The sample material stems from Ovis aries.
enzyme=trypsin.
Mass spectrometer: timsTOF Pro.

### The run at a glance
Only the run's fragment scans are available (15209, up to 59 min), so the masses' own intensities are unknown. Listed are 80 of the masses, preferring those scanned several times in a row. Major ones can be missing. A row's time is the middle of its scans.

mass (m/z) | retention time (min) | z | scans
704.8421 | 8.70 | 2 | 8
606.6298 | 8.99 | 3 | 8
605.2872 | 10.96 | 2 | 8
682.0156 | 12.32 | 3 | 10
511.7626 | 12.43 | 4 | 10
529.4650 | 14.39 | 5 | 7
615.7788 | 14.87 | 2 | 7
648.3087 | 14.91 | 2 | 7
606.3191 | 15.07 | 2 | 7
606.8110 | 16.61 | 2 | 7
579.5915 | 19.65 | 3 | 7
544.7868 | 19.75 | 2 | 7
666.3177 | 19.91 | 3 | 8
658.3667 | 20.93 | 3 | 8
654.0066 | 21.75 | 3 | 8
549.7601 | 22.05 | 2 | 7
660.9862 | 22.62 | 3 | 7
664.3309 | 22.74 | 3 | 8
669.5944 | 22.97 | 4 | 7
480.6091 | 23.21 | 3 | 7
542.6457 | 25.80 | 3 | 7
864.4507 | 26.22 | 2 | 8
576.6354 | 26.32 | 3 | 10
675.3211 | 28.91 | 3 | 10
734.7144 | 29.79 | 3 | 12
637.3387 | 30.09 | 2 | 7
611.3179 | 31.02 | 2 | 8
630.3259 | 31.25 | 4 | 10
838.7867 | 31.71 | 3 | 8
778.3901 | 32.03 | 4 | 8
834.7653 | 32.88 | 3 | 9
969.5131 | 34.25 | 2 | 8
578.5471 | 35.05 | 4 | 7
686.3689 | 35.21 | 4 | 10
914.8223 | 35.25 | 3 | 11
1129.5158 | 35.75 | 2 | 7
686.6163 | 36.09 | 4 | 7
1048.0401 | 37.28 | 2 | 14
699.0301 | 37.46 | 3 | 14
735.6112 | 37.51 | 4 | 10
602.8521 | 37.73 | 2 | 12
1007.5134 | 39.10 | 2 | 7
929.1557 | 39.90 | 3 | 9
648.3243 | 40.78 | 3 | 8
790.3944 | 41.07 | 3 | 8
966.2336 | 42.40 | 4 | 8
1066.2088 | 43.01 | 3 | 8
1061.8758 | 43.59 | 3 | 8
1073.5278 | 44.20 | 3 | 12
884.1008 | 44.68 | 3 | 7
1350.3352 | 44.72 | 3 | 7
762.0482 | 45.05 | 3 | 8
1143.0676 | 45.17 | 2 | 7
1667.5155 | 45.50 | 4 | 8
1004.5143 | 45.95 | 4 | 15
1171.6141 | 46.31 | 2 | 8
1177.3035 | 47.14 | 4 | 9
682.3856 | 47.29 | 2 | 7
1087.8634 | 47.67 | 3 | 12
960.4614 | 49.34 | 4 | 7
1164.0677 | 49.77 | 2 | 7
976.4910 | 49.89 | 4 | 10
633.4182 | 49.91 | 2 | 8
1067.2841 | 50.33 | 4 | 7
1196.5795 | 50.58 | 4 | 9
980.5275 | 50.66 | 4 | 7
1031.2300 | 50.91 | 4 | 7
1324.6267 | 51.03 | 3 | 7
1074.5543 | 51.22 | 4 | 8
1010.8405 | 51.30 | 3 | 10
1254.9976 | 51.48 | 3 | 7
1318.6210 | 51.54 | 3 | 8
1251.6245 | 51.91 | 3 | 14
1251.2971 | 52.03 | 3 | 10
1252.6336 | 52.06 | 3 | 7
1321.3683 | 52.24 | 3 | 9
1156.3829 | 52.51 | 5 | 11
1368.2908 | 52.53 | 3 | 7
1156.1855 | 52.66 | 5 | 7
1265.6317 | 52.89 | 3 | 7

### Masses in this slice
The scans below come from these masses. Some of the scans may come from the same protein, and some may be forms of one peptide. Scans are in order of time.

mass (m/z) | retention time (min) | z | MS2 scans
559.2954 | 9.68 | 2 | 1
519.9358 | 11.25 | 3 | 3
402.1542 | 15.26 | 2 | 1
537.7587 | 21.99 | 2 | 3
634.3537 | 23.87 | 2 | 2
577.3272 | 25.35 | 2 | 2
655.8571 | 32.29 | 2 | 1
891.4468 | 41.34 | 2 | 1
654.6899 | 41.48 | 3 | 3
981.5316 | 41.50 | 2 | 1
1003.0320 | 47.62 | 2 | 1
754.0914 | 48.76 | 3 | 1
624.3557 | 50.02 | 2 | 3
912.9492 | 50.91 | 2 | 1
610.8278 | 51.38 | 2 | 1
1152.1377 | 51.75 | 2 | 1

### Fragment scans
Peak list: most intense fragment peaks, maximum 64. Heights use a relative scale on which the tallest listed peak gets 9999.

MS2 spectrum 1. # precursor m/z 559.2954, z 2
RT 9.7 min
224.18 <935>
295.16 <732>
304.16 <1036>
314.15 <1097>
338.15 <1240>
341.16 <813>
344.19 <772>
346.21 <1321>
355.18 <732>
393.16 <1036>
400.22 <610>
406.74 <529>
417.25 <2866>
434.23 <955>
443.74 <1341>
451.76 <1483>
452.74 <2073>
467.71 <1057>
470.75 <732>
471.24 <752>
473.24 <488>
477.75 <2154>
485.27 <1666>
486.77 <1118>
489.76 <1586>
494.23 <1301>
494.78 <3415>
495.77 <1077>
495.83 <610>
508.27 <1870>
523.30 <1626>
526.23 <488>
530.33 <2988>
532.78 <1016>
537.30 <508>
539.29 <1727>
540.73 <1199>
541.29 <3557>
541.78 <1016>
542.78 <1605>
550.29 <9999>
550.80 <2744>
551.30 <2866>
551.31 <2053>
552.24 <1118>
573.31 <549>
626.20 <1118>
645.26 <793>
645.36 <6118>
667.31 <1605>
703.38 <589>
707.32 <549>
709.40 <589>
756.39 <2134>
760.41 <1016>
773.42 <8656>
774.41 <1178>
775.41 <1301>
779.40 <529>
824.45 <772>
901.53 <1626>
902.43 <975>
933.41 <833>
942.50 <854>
Sequence: ESKQDLLER (prob. 99%)
Fragment matches: 304.16: y2, 400.22: y3-NH3, 417.25: y3, 473.24: b4, 485.27: internal KQDL, 494.78: y8++, 530.33: y4, 550.29: precursor-H2O++, 550.80: precursor-NH3++, 551.30: precursor-NH3++ 13C, 645.36: y5, 756.39: y6-NH3, 773.42: y6, 901.53: y7

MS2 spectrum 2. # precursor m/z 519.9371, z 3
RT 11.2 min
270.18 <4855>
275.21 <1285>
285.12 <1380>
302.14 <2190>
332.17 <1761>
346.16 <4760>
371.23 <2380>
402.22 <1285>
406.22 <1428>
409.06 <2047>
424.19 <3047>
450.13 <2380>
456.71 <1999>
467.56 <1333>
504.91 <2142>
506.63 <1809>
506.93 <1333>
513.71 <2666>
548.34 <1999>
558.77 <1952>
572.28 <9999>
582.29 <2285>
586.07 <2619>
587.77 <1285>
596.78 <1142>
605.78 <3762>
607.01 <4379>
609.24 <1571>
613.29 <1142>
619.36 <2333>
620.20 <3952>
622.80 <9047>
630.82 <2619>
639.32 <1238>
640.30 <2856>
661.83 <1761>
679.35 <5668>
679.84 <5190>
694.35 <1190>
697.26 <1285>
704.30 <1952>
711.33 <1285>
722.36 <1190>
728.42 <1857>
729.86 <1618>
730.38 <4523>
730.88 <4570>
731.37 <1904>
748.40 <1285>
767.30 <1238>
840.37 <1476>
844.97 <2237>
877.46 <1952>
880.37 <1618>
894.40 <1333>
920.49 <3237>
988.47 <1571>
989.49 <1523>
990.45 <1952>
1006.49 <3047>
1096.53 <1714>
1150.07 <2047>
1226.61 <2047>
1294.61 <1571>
Sequence: VTLTHEEEAC[Carbamidomethyl]LKK (prob. 99%)
Fragment matches: 275.21: y2, 402.22: internal C[Carbamidomethyl]LK, 572.28: y9++, 619.36: y5, 622.80: y10++, 679.35: y11++, 729.86: y12++, 731.37: y6-NH3, 748.40: y6, 988.47: y8-H2O, 1006.49: y8

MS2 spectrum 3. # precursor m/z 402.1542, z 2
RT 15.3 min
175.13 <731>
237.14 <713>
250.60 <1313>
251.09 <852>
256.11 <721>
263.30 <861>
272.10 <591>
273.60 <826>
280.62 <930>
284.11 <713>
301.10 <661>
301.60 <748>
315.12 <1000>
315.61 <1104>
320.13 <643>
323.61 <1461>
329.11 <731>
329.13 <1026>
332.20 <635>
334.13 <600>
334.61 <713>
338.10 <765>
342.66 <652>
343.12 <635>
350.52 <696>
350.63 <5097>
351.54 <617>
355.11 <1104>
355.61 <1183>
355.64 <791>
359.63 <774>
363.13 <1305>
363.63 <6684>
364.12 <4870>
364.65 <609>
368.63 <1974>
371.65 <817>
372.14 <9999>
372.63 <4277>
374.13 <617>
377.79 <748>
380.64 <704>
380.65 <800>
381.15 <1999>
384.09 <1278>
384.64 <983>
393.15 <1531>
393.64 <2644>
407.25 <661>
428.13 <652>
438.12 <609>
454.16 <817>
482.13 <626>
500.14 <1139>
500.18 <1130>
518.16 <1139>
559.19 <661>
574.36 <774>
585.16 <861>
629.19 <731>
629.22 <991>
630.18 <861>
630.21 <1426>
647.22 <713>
Sequence: unidentified

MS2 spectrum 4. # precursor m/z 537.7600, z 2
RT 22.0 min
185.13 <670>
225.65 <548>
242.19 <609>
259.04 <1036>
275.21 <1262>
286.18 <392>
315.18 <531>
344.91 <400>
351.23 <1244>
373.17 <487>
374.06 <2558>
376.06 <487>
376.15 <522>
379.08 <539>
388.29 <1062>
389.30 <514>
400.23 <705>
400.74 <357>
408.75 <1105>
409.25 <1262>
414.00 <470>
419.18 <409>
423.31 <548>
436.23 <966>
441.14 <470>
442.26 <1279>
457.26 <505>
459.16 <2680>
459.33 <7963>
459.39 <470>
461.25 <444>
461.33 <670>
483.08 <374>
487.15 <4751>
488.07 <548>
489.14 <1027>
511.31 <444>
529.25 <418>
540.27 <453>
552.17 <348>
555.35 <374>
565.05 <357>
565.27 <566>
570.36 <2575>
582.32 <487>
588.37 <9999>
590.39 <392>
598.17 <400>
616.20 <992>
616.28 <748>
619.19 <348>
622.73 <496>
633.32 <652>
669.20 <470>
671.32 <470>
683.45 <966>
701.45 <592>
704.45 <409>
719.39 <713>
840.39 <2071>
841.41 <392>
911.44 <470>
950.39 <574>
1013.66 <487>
Sequence: C[Pyro-carbamidomethyl]DDLEALKK (prob. 75%)
Fragment matches: 259.04: b2, 275.21: y2, 351.23: y6++, 374.06: b3, 388.29: y3, 400.23: y7-NH3++, 408.75: y7++, 457.26: y8-H2O++, 459.16: a4, 459.33: y4, 487.15: b4, 529.25: precursor-NH3++, 570.36: y5-H2O, 588.37: y5, 598.17: b5-H2O, 616.20: b5, 683.45: y6-H2O, 701.45: y6

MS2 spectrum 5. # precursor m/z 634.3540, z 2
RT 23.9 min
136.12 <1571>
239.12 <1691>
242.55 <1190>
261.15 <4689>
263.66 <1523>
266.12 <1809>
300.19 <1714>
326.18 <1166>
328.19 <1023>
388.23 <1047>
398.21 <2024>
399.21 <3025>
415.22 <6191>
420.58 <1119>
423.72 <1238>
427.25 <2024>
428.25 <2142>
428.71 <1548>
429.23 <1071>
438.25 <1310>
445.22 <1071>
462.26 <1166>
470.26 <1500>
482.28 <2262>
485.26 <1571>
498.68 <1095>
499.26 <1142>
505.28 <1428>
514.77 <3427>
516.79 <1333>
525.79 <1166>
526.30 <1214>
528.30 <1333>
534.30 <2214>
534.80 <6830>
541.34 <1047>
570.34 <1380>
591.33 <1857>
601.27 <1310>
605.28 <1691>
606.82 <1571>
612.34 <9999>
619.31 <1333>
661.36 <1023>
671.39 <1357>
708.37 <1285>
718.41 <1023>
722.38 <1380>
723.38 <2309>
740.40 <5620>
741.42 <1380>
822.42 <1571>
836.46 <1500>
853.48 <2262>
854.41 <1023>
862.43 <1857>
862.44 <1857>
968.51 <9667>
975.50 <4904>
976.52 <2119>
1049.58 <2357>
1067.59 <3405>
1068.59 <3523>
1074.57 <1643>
Sequence: SLVDLQLTHNK (prob. 99%)
Fragment matches: 261.15: y2, 300.19: b3, 328.19: internal LVD, 398.21: y3, 415.22: b4, 427.25: y7++, 470.26: internal DLQL, 499.26: y4, 525.79: y9-NH3++, 526.30: y9-NH3++ 13C, 528.30: b5, 534.30: y9++, 612.34: y5, 722.38: y6-H2O, 723.38: y6-NH3, 740.40: y6, 836.46: y7-NH3, 853.48: y7, 968.51: y8, 1049.58: y9-H2O, 1067.59: y9, 1068.59: y9 13C

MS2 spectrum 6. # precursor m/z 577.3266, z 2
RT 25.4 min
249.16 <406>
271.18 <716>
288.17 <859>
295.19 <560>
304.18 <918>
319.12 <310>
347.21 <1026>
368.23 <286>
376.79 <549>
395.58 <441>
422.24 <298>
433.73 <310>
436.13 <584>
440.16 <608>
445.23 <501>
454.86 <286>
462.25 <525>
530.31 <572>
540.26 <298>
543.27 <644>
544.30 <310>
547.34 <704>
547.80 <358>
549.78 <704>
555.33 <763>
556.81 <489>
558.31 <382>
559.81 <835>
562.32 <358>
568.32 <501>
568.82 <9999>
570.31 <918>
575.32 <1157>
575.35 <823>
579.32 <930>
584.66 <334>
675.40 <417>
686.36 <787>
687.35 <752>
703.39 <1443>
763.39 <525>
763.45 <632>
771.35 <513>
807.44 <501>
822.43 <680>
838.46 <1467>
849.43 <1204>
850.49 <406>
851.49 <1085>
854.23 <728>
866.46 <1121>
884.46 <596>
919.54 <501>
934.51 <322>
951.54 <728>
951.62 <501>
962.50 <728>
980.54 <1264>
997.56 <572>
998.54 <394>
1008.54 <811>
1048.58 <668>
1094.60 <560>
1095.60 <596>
Sequence: RFSALQYLR (prob. 99%)
Fragment matches: 271.18: y2-NH3, 288.17: b5++, 304.18: b2, 433.73: b7++, 445.23: b4-NH3, 462.25: b4, 547.34: a5, 558.31: b5-NH3, 568.32: precursor-H2O++, 568.82: precursor-NH3++, 575.32: b5, 579.32: y4, 675.40: y5-NH3, 686.36: b6-NH3, 703.39: b6, 763.45: y6, 838.46: a7, 849.43: b7-NH3, 850.49: y7, 866.46: b7, 962.50: b8-NH3, 980.54: y8-NH3, 997.56: y8

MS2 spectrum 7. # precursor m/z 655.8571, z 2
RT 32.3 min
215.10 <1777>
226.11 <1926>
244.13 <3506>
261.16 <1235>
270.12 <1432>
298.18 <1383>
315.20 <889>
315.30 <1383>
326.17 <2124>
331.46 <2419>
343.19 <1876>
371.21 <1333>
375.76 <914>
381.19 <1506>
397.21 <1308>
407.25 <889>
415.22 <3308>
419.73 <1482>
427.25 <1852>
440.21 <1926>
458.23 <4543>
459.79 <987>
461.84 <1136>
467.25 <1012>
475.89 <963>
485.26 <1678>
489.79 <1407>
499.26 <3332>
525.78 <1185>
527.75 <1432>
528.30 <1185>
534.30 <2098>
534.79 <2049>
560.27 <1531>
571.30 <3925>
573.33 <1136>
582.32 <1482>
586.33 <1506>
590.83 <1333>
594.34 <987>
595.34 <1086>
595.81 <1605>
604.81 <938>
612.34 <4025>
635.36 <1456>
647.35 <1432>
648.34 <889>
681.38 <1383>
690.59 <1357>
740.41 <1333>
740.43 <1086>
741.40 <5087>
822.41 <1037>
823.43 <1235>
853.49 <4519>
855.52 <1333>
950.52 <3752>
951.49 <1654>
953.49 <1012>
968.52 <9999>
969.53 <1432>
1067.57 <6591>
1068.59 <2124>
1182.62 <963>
Against scan 5, the neutral mass is about 43.01 Da heavier. Shared peaks include that scan's y4, y5, y6, y7, y7++, y8, y9 and y9++. Moved by the same mass: scan 5's b3 to 343.19, b4 to 458.23, b5 to 571.30.
Sequence: [Carbamyl]-SLVDLQLTHNK (prob. 85%)
Fragment matches: 215.10: internal VD, 244.13: b2, 261.16: y2, 315.20: a3, 343.19: b3, 381.19: y3-NH3, 427.25: y7++, 440.21: b4-H2O, 458.23: b4, 499.26: y4, 525.78: b9++, 534.30: y9++, 571.30: b5, 582.32: y10-NH3++, 590.83: y10++, 594.34: y5-H2O, 612.34: y5, 647.35: precursor-NH3++, 740.41: y6, 853.49: y7, 950.52: y8-H2O, 951.49: y8-NH3, 968.52: y8, 1067.57: y9

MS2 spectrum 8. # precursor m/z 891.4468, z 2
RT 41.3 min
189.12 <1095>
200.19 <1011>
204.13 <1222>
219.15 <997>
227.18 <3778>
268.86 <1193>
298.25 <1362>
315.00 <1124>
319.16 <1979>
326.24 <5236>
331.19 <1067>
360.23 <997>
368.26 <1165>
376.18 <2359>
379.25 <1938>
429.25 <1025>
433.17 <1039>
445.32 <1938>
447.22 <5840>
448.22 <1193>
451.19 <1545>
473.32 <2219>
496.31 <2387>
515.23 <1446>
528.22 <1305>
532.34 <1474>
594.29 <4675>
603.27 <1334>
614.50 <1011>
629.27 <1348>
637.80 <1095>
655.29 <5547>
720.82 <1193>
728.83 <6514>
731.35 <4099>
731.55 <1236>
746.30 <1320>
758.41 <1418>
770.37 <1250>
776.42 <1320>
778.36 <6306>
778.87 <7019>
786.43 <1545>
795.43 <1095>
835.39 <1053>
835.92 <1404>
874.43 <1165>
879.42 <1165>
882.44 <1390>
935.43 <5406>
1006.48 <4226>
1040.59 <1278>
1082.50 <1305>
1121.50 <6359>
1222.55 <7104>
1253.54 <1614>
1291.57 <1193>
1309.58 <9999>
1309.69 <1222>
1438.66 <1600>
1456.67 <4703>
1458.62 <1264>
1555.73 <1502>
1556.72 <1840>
Sequence: LLVFSTDAGFHFAGDGK (prob. 99%)
Fragment matches: 204.13: y2, 227.18: b2, 298.25: a3, 319.16: y3, 326.24: b3, 360.23: internal LVF, 376.18: y4, 447.22: y5, 473.32: b4, 594.29: y6, 603.27: y12-NH3++, 655.29: y13++, 728.83: y14++, 731.35: y7, 758.41: b7-H2O, 776.42: b7, 778.36: y15++, 778.87: y15++ 13C, 882.44: precursor-H2O++, 935.43: y9, 1006.48: y10, 1121.50: y11, 1222.55: y12, 1291.57: y13-H2O, 1309.58: y13, 1456.67: y14, 1555.73: y15

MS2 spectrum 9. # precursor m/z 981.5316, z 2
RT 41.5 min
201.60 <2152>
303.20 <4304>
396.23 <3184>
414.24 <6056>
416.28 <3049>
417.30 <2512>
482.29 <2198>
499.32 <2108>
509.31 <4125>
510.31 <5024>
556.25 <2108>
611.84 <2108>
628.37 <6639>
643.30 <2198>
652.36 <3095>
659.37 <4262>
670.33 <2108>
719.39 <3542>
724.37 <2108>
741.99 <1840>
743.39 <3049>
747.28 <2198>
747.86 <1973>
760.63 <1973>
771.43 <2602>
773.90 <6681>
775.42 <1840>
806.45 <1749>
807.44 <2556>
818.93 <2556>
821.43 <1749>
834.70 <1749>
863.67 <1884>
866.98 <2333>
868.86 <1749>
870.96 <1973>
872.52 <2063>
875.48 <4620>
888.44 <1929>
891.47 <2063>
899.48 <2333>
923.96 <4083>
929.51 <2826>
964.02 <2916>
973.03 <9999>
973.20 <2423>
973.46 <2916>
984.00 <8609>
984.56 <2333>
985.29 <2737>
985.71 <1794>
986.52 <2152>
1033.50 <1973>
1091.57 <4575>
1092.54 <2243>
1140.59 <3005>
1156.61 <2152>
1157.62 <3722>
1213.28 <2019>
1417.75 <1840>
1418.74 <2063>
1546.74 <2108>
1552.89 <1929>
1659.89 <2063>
Sequence: NVLSLTDKGEVFNELVGK (prob. 99%)
Fragment matches: 303.20: y3, 396.23: b4-H2O, 414.24: b4, 416.28: y4, 509.31: b5-H2O, 628.37: b6, 652.36: b12++, 659.37: y6, 743.39: b7, 773.90: b14++, 806.45: y7, 821.43: b15-H2O++, 870.96: b16-H2O++, 899.48: b17-H2O++, 973.03: precursor-NH3++, 1091.57: y10, 1156.61: b11, 1417.75: b13, 1418.74: y13-NH3

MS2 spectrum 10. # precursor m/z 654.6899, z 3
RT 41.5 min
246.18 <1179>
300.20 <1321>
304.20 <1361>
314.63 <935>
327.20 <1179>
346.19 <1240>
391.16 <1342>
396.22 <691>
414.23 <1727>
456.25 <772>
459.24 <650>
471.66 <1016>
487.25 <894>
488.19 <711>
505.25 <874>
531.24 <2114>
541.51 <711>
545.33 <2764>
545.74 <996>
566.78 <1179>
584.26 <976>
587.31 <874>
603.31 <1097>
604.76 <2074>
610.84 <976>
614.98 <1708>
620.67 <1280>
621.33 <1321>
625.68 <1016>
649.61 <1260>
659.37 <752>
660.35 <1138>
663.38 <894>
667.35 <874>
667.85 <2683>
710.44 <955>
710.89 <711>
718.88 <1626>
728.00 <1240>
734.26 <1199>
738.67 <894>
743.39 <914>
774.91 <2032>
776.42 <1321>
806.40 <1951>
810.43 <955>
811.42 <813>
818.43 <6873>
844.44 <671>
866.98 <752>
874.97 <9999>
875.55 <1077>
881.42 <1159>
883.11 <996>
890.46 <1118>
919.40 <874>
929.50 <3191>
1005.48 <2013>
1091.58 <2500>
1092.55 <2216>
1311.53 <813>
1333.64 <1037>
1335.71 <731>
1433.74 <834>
Same neutral mass as scan 9, at another charge and at about the same time. Shared peaks include scan 9's b4, b7, y6 and y10.
Sequence: NVLSLTDKGEVFNELVGK (prob. 90%)
Fragment matches: 327.20: b3, 391.16: internal FNE, 396.22: b4-H2O, 414.23: b4, 545.33: y5, 659.37: y6, 667.85: y12++, 743.39: b7, 774.91: y14++, 818.43: y15++, 874.97: y16++, 1091.58: y10

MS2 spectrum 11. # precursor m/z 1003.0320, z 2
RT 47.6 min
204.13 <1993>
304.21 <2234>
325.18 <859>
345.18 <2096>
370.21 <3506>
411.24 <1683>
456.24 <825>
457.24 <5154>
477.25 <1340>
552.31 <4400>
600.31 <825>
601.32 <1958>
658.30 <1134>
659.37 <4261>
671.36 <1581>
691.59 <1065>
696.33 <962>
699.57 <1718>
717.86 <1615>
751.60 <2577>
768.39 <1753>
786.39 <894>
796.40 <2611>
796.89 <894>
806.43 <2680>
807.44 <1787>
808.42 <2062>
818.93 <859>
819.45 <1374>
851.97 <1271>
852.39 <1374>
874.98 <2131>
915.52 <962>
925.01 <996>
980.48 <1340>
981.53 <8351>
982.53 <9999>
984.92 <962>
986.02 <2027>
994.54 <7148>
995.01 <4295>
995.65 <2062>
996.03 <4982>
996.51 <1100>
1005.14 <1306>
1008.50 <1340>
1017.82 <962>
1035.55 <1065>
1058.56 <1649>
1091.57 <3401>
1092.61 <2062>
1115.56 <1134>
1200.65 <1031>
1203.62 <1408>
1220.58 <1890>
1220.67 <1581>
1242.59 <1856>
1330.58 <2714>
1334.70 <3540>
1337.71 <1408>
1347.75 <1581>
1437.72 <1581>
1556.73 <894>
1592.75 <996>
Against scan 9, this peptide measures about 43.00 Da heavier. Recurring here: scan 9's y6 and y10. Moved by the same mass: that scan's b4 to 457.24, b6 to 671.36, b7 to 786.39.
Sequence: [Carbamyl]-NVLSLTDKGEVFNELVGK (prob. 90%)
Fragment matches: 204.13: y2, 345.18: internal TDK, 370.21: b3, 457.24: b4, 477.25: b9-H2O++, 552.31: b5-H2O, 600.31: b11++, 601.32: y11-H2O++, 659.37: y6, 671.36: b6, 768.39: b7-H2O, 786.39: b7, 806.43: y7, 874.98: y16++, 915.52: y17-H2O++, 994.54: precursor-NH3++, 1091.57: y10, 1334.70: y12

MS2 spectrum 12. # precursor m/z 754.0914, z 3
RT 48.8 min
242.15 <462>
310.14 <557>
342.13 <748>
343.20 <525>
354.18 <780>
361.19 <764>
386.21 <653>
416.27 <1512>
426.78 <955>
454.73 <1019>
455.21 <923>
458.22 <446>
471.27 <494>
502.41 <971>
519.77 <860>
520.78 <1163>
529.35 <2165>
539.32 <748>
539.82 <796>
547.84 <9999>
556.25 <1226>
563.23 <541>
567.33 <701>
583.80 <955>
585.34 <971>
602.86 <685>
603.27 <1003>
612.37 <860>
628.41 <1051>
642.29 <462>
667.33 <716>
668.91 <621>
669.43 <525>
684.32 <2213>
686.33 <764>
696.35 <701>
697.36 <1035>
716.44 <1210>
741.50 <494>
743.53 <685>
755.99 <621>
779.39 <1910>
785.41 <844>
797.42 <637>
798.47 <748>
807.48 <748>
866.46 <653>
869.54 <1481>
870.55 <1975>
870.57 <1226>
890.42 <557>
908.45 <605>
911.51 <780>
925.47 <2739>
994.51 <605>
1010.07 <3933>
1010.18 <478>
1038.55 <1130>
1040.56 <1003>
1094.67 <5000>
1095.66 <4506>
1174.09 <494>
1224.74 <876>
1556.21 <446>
Sequence: LQPEDITQIQPQQLVLQLR (prob. 99%)
Fragment matches: 242.15: b2, 342.13: internal PED, 343.20: internal ITQ, 354.18: internal QPQ, 416.27: y3, 529.35: y4, 539.32: y9-NH3++, 547.84: y9++, 628.41: y5, 684.32: internal PEDITQ, 696.35: b6, 741.50: y6, 779.39: b7-H2O, 797.42: b7, 869.54: y7, 908.45: b8-NH3, 925.47: b8, 1010.07: y17++, 1038.55: b9, 1094.67: y9

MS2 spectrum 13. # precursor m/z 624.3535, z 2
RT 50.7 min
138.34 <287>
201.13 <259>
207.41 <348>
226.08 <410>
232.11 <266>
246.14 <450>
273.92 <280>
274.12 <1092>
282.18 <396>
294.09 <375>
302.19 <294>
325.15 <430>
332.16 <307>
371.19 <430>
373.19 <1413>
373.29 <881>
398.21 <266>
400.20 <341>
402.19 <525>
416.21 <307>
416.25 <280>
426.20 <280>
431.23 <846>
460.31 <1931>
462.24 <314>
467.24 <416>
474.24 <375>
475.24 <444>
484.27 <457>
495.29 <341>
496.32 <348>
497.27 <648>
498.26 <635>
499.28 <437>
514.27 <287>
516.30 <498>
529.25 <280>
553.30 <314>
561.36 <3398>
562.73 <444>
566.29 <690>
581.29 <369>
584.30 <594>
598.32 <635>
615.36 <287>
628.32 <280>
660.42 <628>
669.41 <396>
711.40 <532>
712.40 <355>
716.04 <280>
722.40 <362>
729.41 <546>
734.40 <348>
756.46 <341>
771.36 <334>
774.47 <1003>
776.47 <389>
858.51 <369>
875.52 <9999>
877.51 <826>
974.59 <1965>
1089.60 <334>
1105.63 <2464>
Sequence: unknown

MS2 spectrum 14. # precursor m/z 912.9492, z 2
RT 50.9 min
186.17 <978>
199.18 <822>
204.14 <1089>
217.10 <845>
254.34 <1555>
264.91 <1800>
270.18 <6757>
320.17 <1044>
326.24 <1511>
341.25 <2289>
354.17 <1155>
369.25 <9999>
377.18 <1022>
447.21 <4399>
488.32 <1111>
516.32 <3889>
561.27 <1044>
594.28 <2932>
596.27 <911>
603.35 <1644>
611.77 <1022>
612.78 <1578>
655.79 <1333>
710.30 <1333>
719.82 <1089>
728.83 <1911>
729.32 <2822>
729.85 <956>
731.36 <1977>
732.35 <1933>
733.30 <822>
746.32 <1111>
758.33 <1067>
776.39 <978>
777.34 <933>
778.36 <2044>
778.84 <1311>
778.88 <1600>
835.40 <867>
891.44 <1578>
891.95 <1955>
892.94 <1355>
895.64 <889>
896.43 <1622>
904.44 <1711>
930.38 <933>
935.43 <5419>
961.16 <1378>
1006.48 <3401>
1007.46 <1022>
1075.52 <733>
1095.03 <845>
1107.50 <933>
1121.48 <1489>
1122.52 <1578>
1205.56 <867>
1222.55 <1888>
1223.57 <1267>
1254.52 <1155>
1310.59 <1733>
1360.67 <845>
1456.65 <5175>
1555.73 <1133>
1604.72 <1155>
Relative to scan 8, the neutral mass is about 43.00 Da heavier. Shared peaks include scan 8's y9, y10, y11, y12, y14, y14++, y15 and y15++. Shifted by that mass: scan 8's b2 to 270.18, b3 to 369.25, b4 to 516.32.
Sequence: [Carbamyl]-LLVFSTDAGFHFAGDGK (prob. 90%)
Fragment matches: 204.14: y2, 270.18: b2, 341.25: a3, 369.25: b3, 447.21: y5, 488.32: a4, 516.32: b4, 561.27: y11++, 594.28: y6, 603.35: b5, 611.77: y12++, 719.82: y14-H2O++, 728.83: y14++, 731.36: y7, 778.36: y15++, 904.44: precursor-NH3++, 935.43: y9, 1006.48: y10, 1121.48: y11, 1222.55: y12, 1360.67: b12-H2O, 1456.65: y14, 1555.73: y15

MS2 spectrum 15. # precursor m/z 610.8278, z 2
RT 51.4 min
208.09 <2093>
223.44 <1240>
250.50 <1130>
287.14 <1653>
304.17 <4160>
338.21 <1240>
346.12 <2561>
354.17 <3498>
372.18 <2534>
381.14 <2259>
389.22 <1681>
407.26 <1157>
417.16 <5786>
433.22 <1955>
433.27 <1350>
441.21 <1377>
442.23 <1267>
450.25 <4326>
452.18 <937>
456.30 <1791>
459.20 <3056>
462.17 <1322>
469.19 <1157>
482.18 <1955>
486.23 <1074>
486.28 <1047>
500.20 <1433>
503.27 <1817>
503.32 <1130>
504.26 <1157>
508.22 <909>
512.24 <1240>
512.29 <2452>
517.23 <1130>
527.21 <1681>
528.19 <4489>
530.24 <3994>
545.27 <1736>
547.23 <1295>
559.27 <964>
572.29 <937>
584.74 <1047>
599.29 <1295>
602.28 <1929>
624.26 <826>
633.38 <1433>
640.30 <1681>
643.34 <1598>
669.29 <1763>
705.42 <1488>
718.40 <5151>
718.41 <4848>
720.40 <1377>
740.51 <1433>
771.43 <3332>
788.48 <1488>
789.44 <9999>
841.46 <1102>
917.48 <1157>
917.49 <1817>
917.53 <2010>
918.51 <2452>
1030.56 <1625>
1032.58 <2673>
Sequence: [Carbamyl]-FLQASEELLK (prob. 30%)
Fragment matches: 304.17: b2, 354.17: internal EEL-H2O, 372.18: internal EEL, 417.16: internal ASEE, 486.23: b4-NH3, 503.27: b4, 718.40: y6, 771.43: y7-H2O, 789.44: y7, 917.49: y8, 1030.56: y9

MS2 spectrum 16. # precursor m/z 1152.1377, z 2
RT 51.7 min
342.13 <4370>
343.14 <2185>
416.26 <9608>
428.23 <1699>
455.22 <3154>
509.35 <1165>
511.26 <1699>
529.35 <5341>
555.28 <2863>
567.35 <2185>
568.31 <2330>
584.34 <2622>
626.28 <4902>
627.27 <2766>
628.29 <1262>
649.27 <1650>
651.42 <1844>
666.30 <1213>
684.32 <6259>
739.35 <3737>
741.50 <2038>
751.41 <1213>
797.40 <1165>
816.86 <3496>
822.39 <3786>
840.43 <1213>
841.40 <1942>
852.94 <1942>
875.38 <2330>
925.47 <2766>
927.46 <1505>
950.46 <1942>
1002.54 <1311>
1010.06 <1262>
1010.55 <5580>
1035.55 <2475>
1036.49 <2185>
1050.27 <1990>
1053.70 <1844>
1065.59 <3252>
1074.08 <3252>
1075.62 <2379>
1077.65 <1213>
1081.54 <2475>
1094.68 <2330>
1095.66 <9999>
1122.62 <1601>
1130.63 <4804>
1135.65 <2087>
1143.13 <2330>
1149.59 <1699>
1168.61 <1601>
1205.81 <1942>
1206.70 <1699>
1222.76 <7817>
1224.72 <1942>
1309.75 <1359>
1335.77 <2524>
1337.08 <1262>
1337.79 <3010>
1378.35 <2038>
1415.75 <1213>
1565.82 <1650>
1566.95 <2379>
Relative to scan 12, the neutral mass is about 43.01 Da heavier. Shared peaks include scan 12's y3, y4, y6, y9 and y17++. Moved by the same mass: scan 12's b6 to 739.35, b7 to 840.43, b9 to 1081.54.
Sequence: [Carbamyl]-LQPEDITQIQPQQLVLQLR (prob. 90%)
Fragment matches: 342.13: internal PED, 416.26: y3, 511.26: b4, 529.35: y4, 626.28: b5, 684.32: internal PEDITQ, 739.35: b6, 741.50: y6, 822.39: b7-H2O, 840.43: b7, 950.46: b8-H2O, 1010.06: y17++, 1065.59: y18-NH3++, 1074.08: y18++, 1077.65: y9-NH3, 1081.54: b9, 1094.68: y9, 1143.13: precursor-H2O++

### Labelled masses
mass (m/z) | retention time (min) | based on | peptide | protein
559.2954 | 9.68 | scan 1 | ESKQDLLER | HDHD2
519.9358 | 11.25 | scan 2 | VTLTHEEEAC[Carbamidomethyl]LKK | LDHA
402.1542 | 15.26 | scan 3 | unlabelled | -
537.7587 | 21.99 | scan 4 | C[Pyro-carbamidomethyl]DDLEALKK (uncertain) | ITGB1, if the peptide is right
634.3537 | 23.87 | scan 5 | SLVDLQLTHNK | LUM
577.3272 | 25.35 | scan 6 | RFSALQYLR | LUM
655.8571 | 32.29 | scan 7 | [Carbamyl]-SLVDLQLTHNK | LUM
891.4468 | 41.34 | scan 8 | LLVFSTDAGFHFAGDGK | ITGB1
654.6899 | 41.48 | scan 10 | NVLSLTDKGEVFNELVGK | ITGB1
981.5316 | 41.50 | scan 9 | NVLSLTDKGEVFNELVGK | ITGB1
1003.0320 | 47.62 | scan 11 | [Carbamyl]-NVLSLTDKGEVFNELVGK | ITGB1
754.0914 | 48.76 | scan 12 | LQPEDITQIQPQQLVLQLR | ITGB1
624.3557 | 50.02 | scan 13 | unlabelled | -
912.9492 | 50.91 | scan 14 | [Carbamyl]-LLVFSTDAGFHFAGDGK | ITGB1
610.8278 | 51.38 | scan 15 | [Carbamyl]-FLQASEELLK (only a guess) | Nucleoside diphosphate kinase (A0A835ZYB4), if the peptide is right
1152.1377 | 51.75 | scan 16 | [Carbamyl]-LQPEDITQIQPQQLVLQLR | ITGB1

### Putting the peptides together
- Scans 5, 6 and 7: 2 peptides of Lumican (LUM, A0AC11CXS0). These scans cover residues 208-218 and 297-305 of its 408 residues.
- Scans 8, 9, 10, 11, 12, 14 and 16: 3 peptides of Integrin beta-1 (ITGB1, B0FYY4). These scans cover residues 106-124, 221-238 and 273-289 of its 798 residues. Scan 4 may belong here too.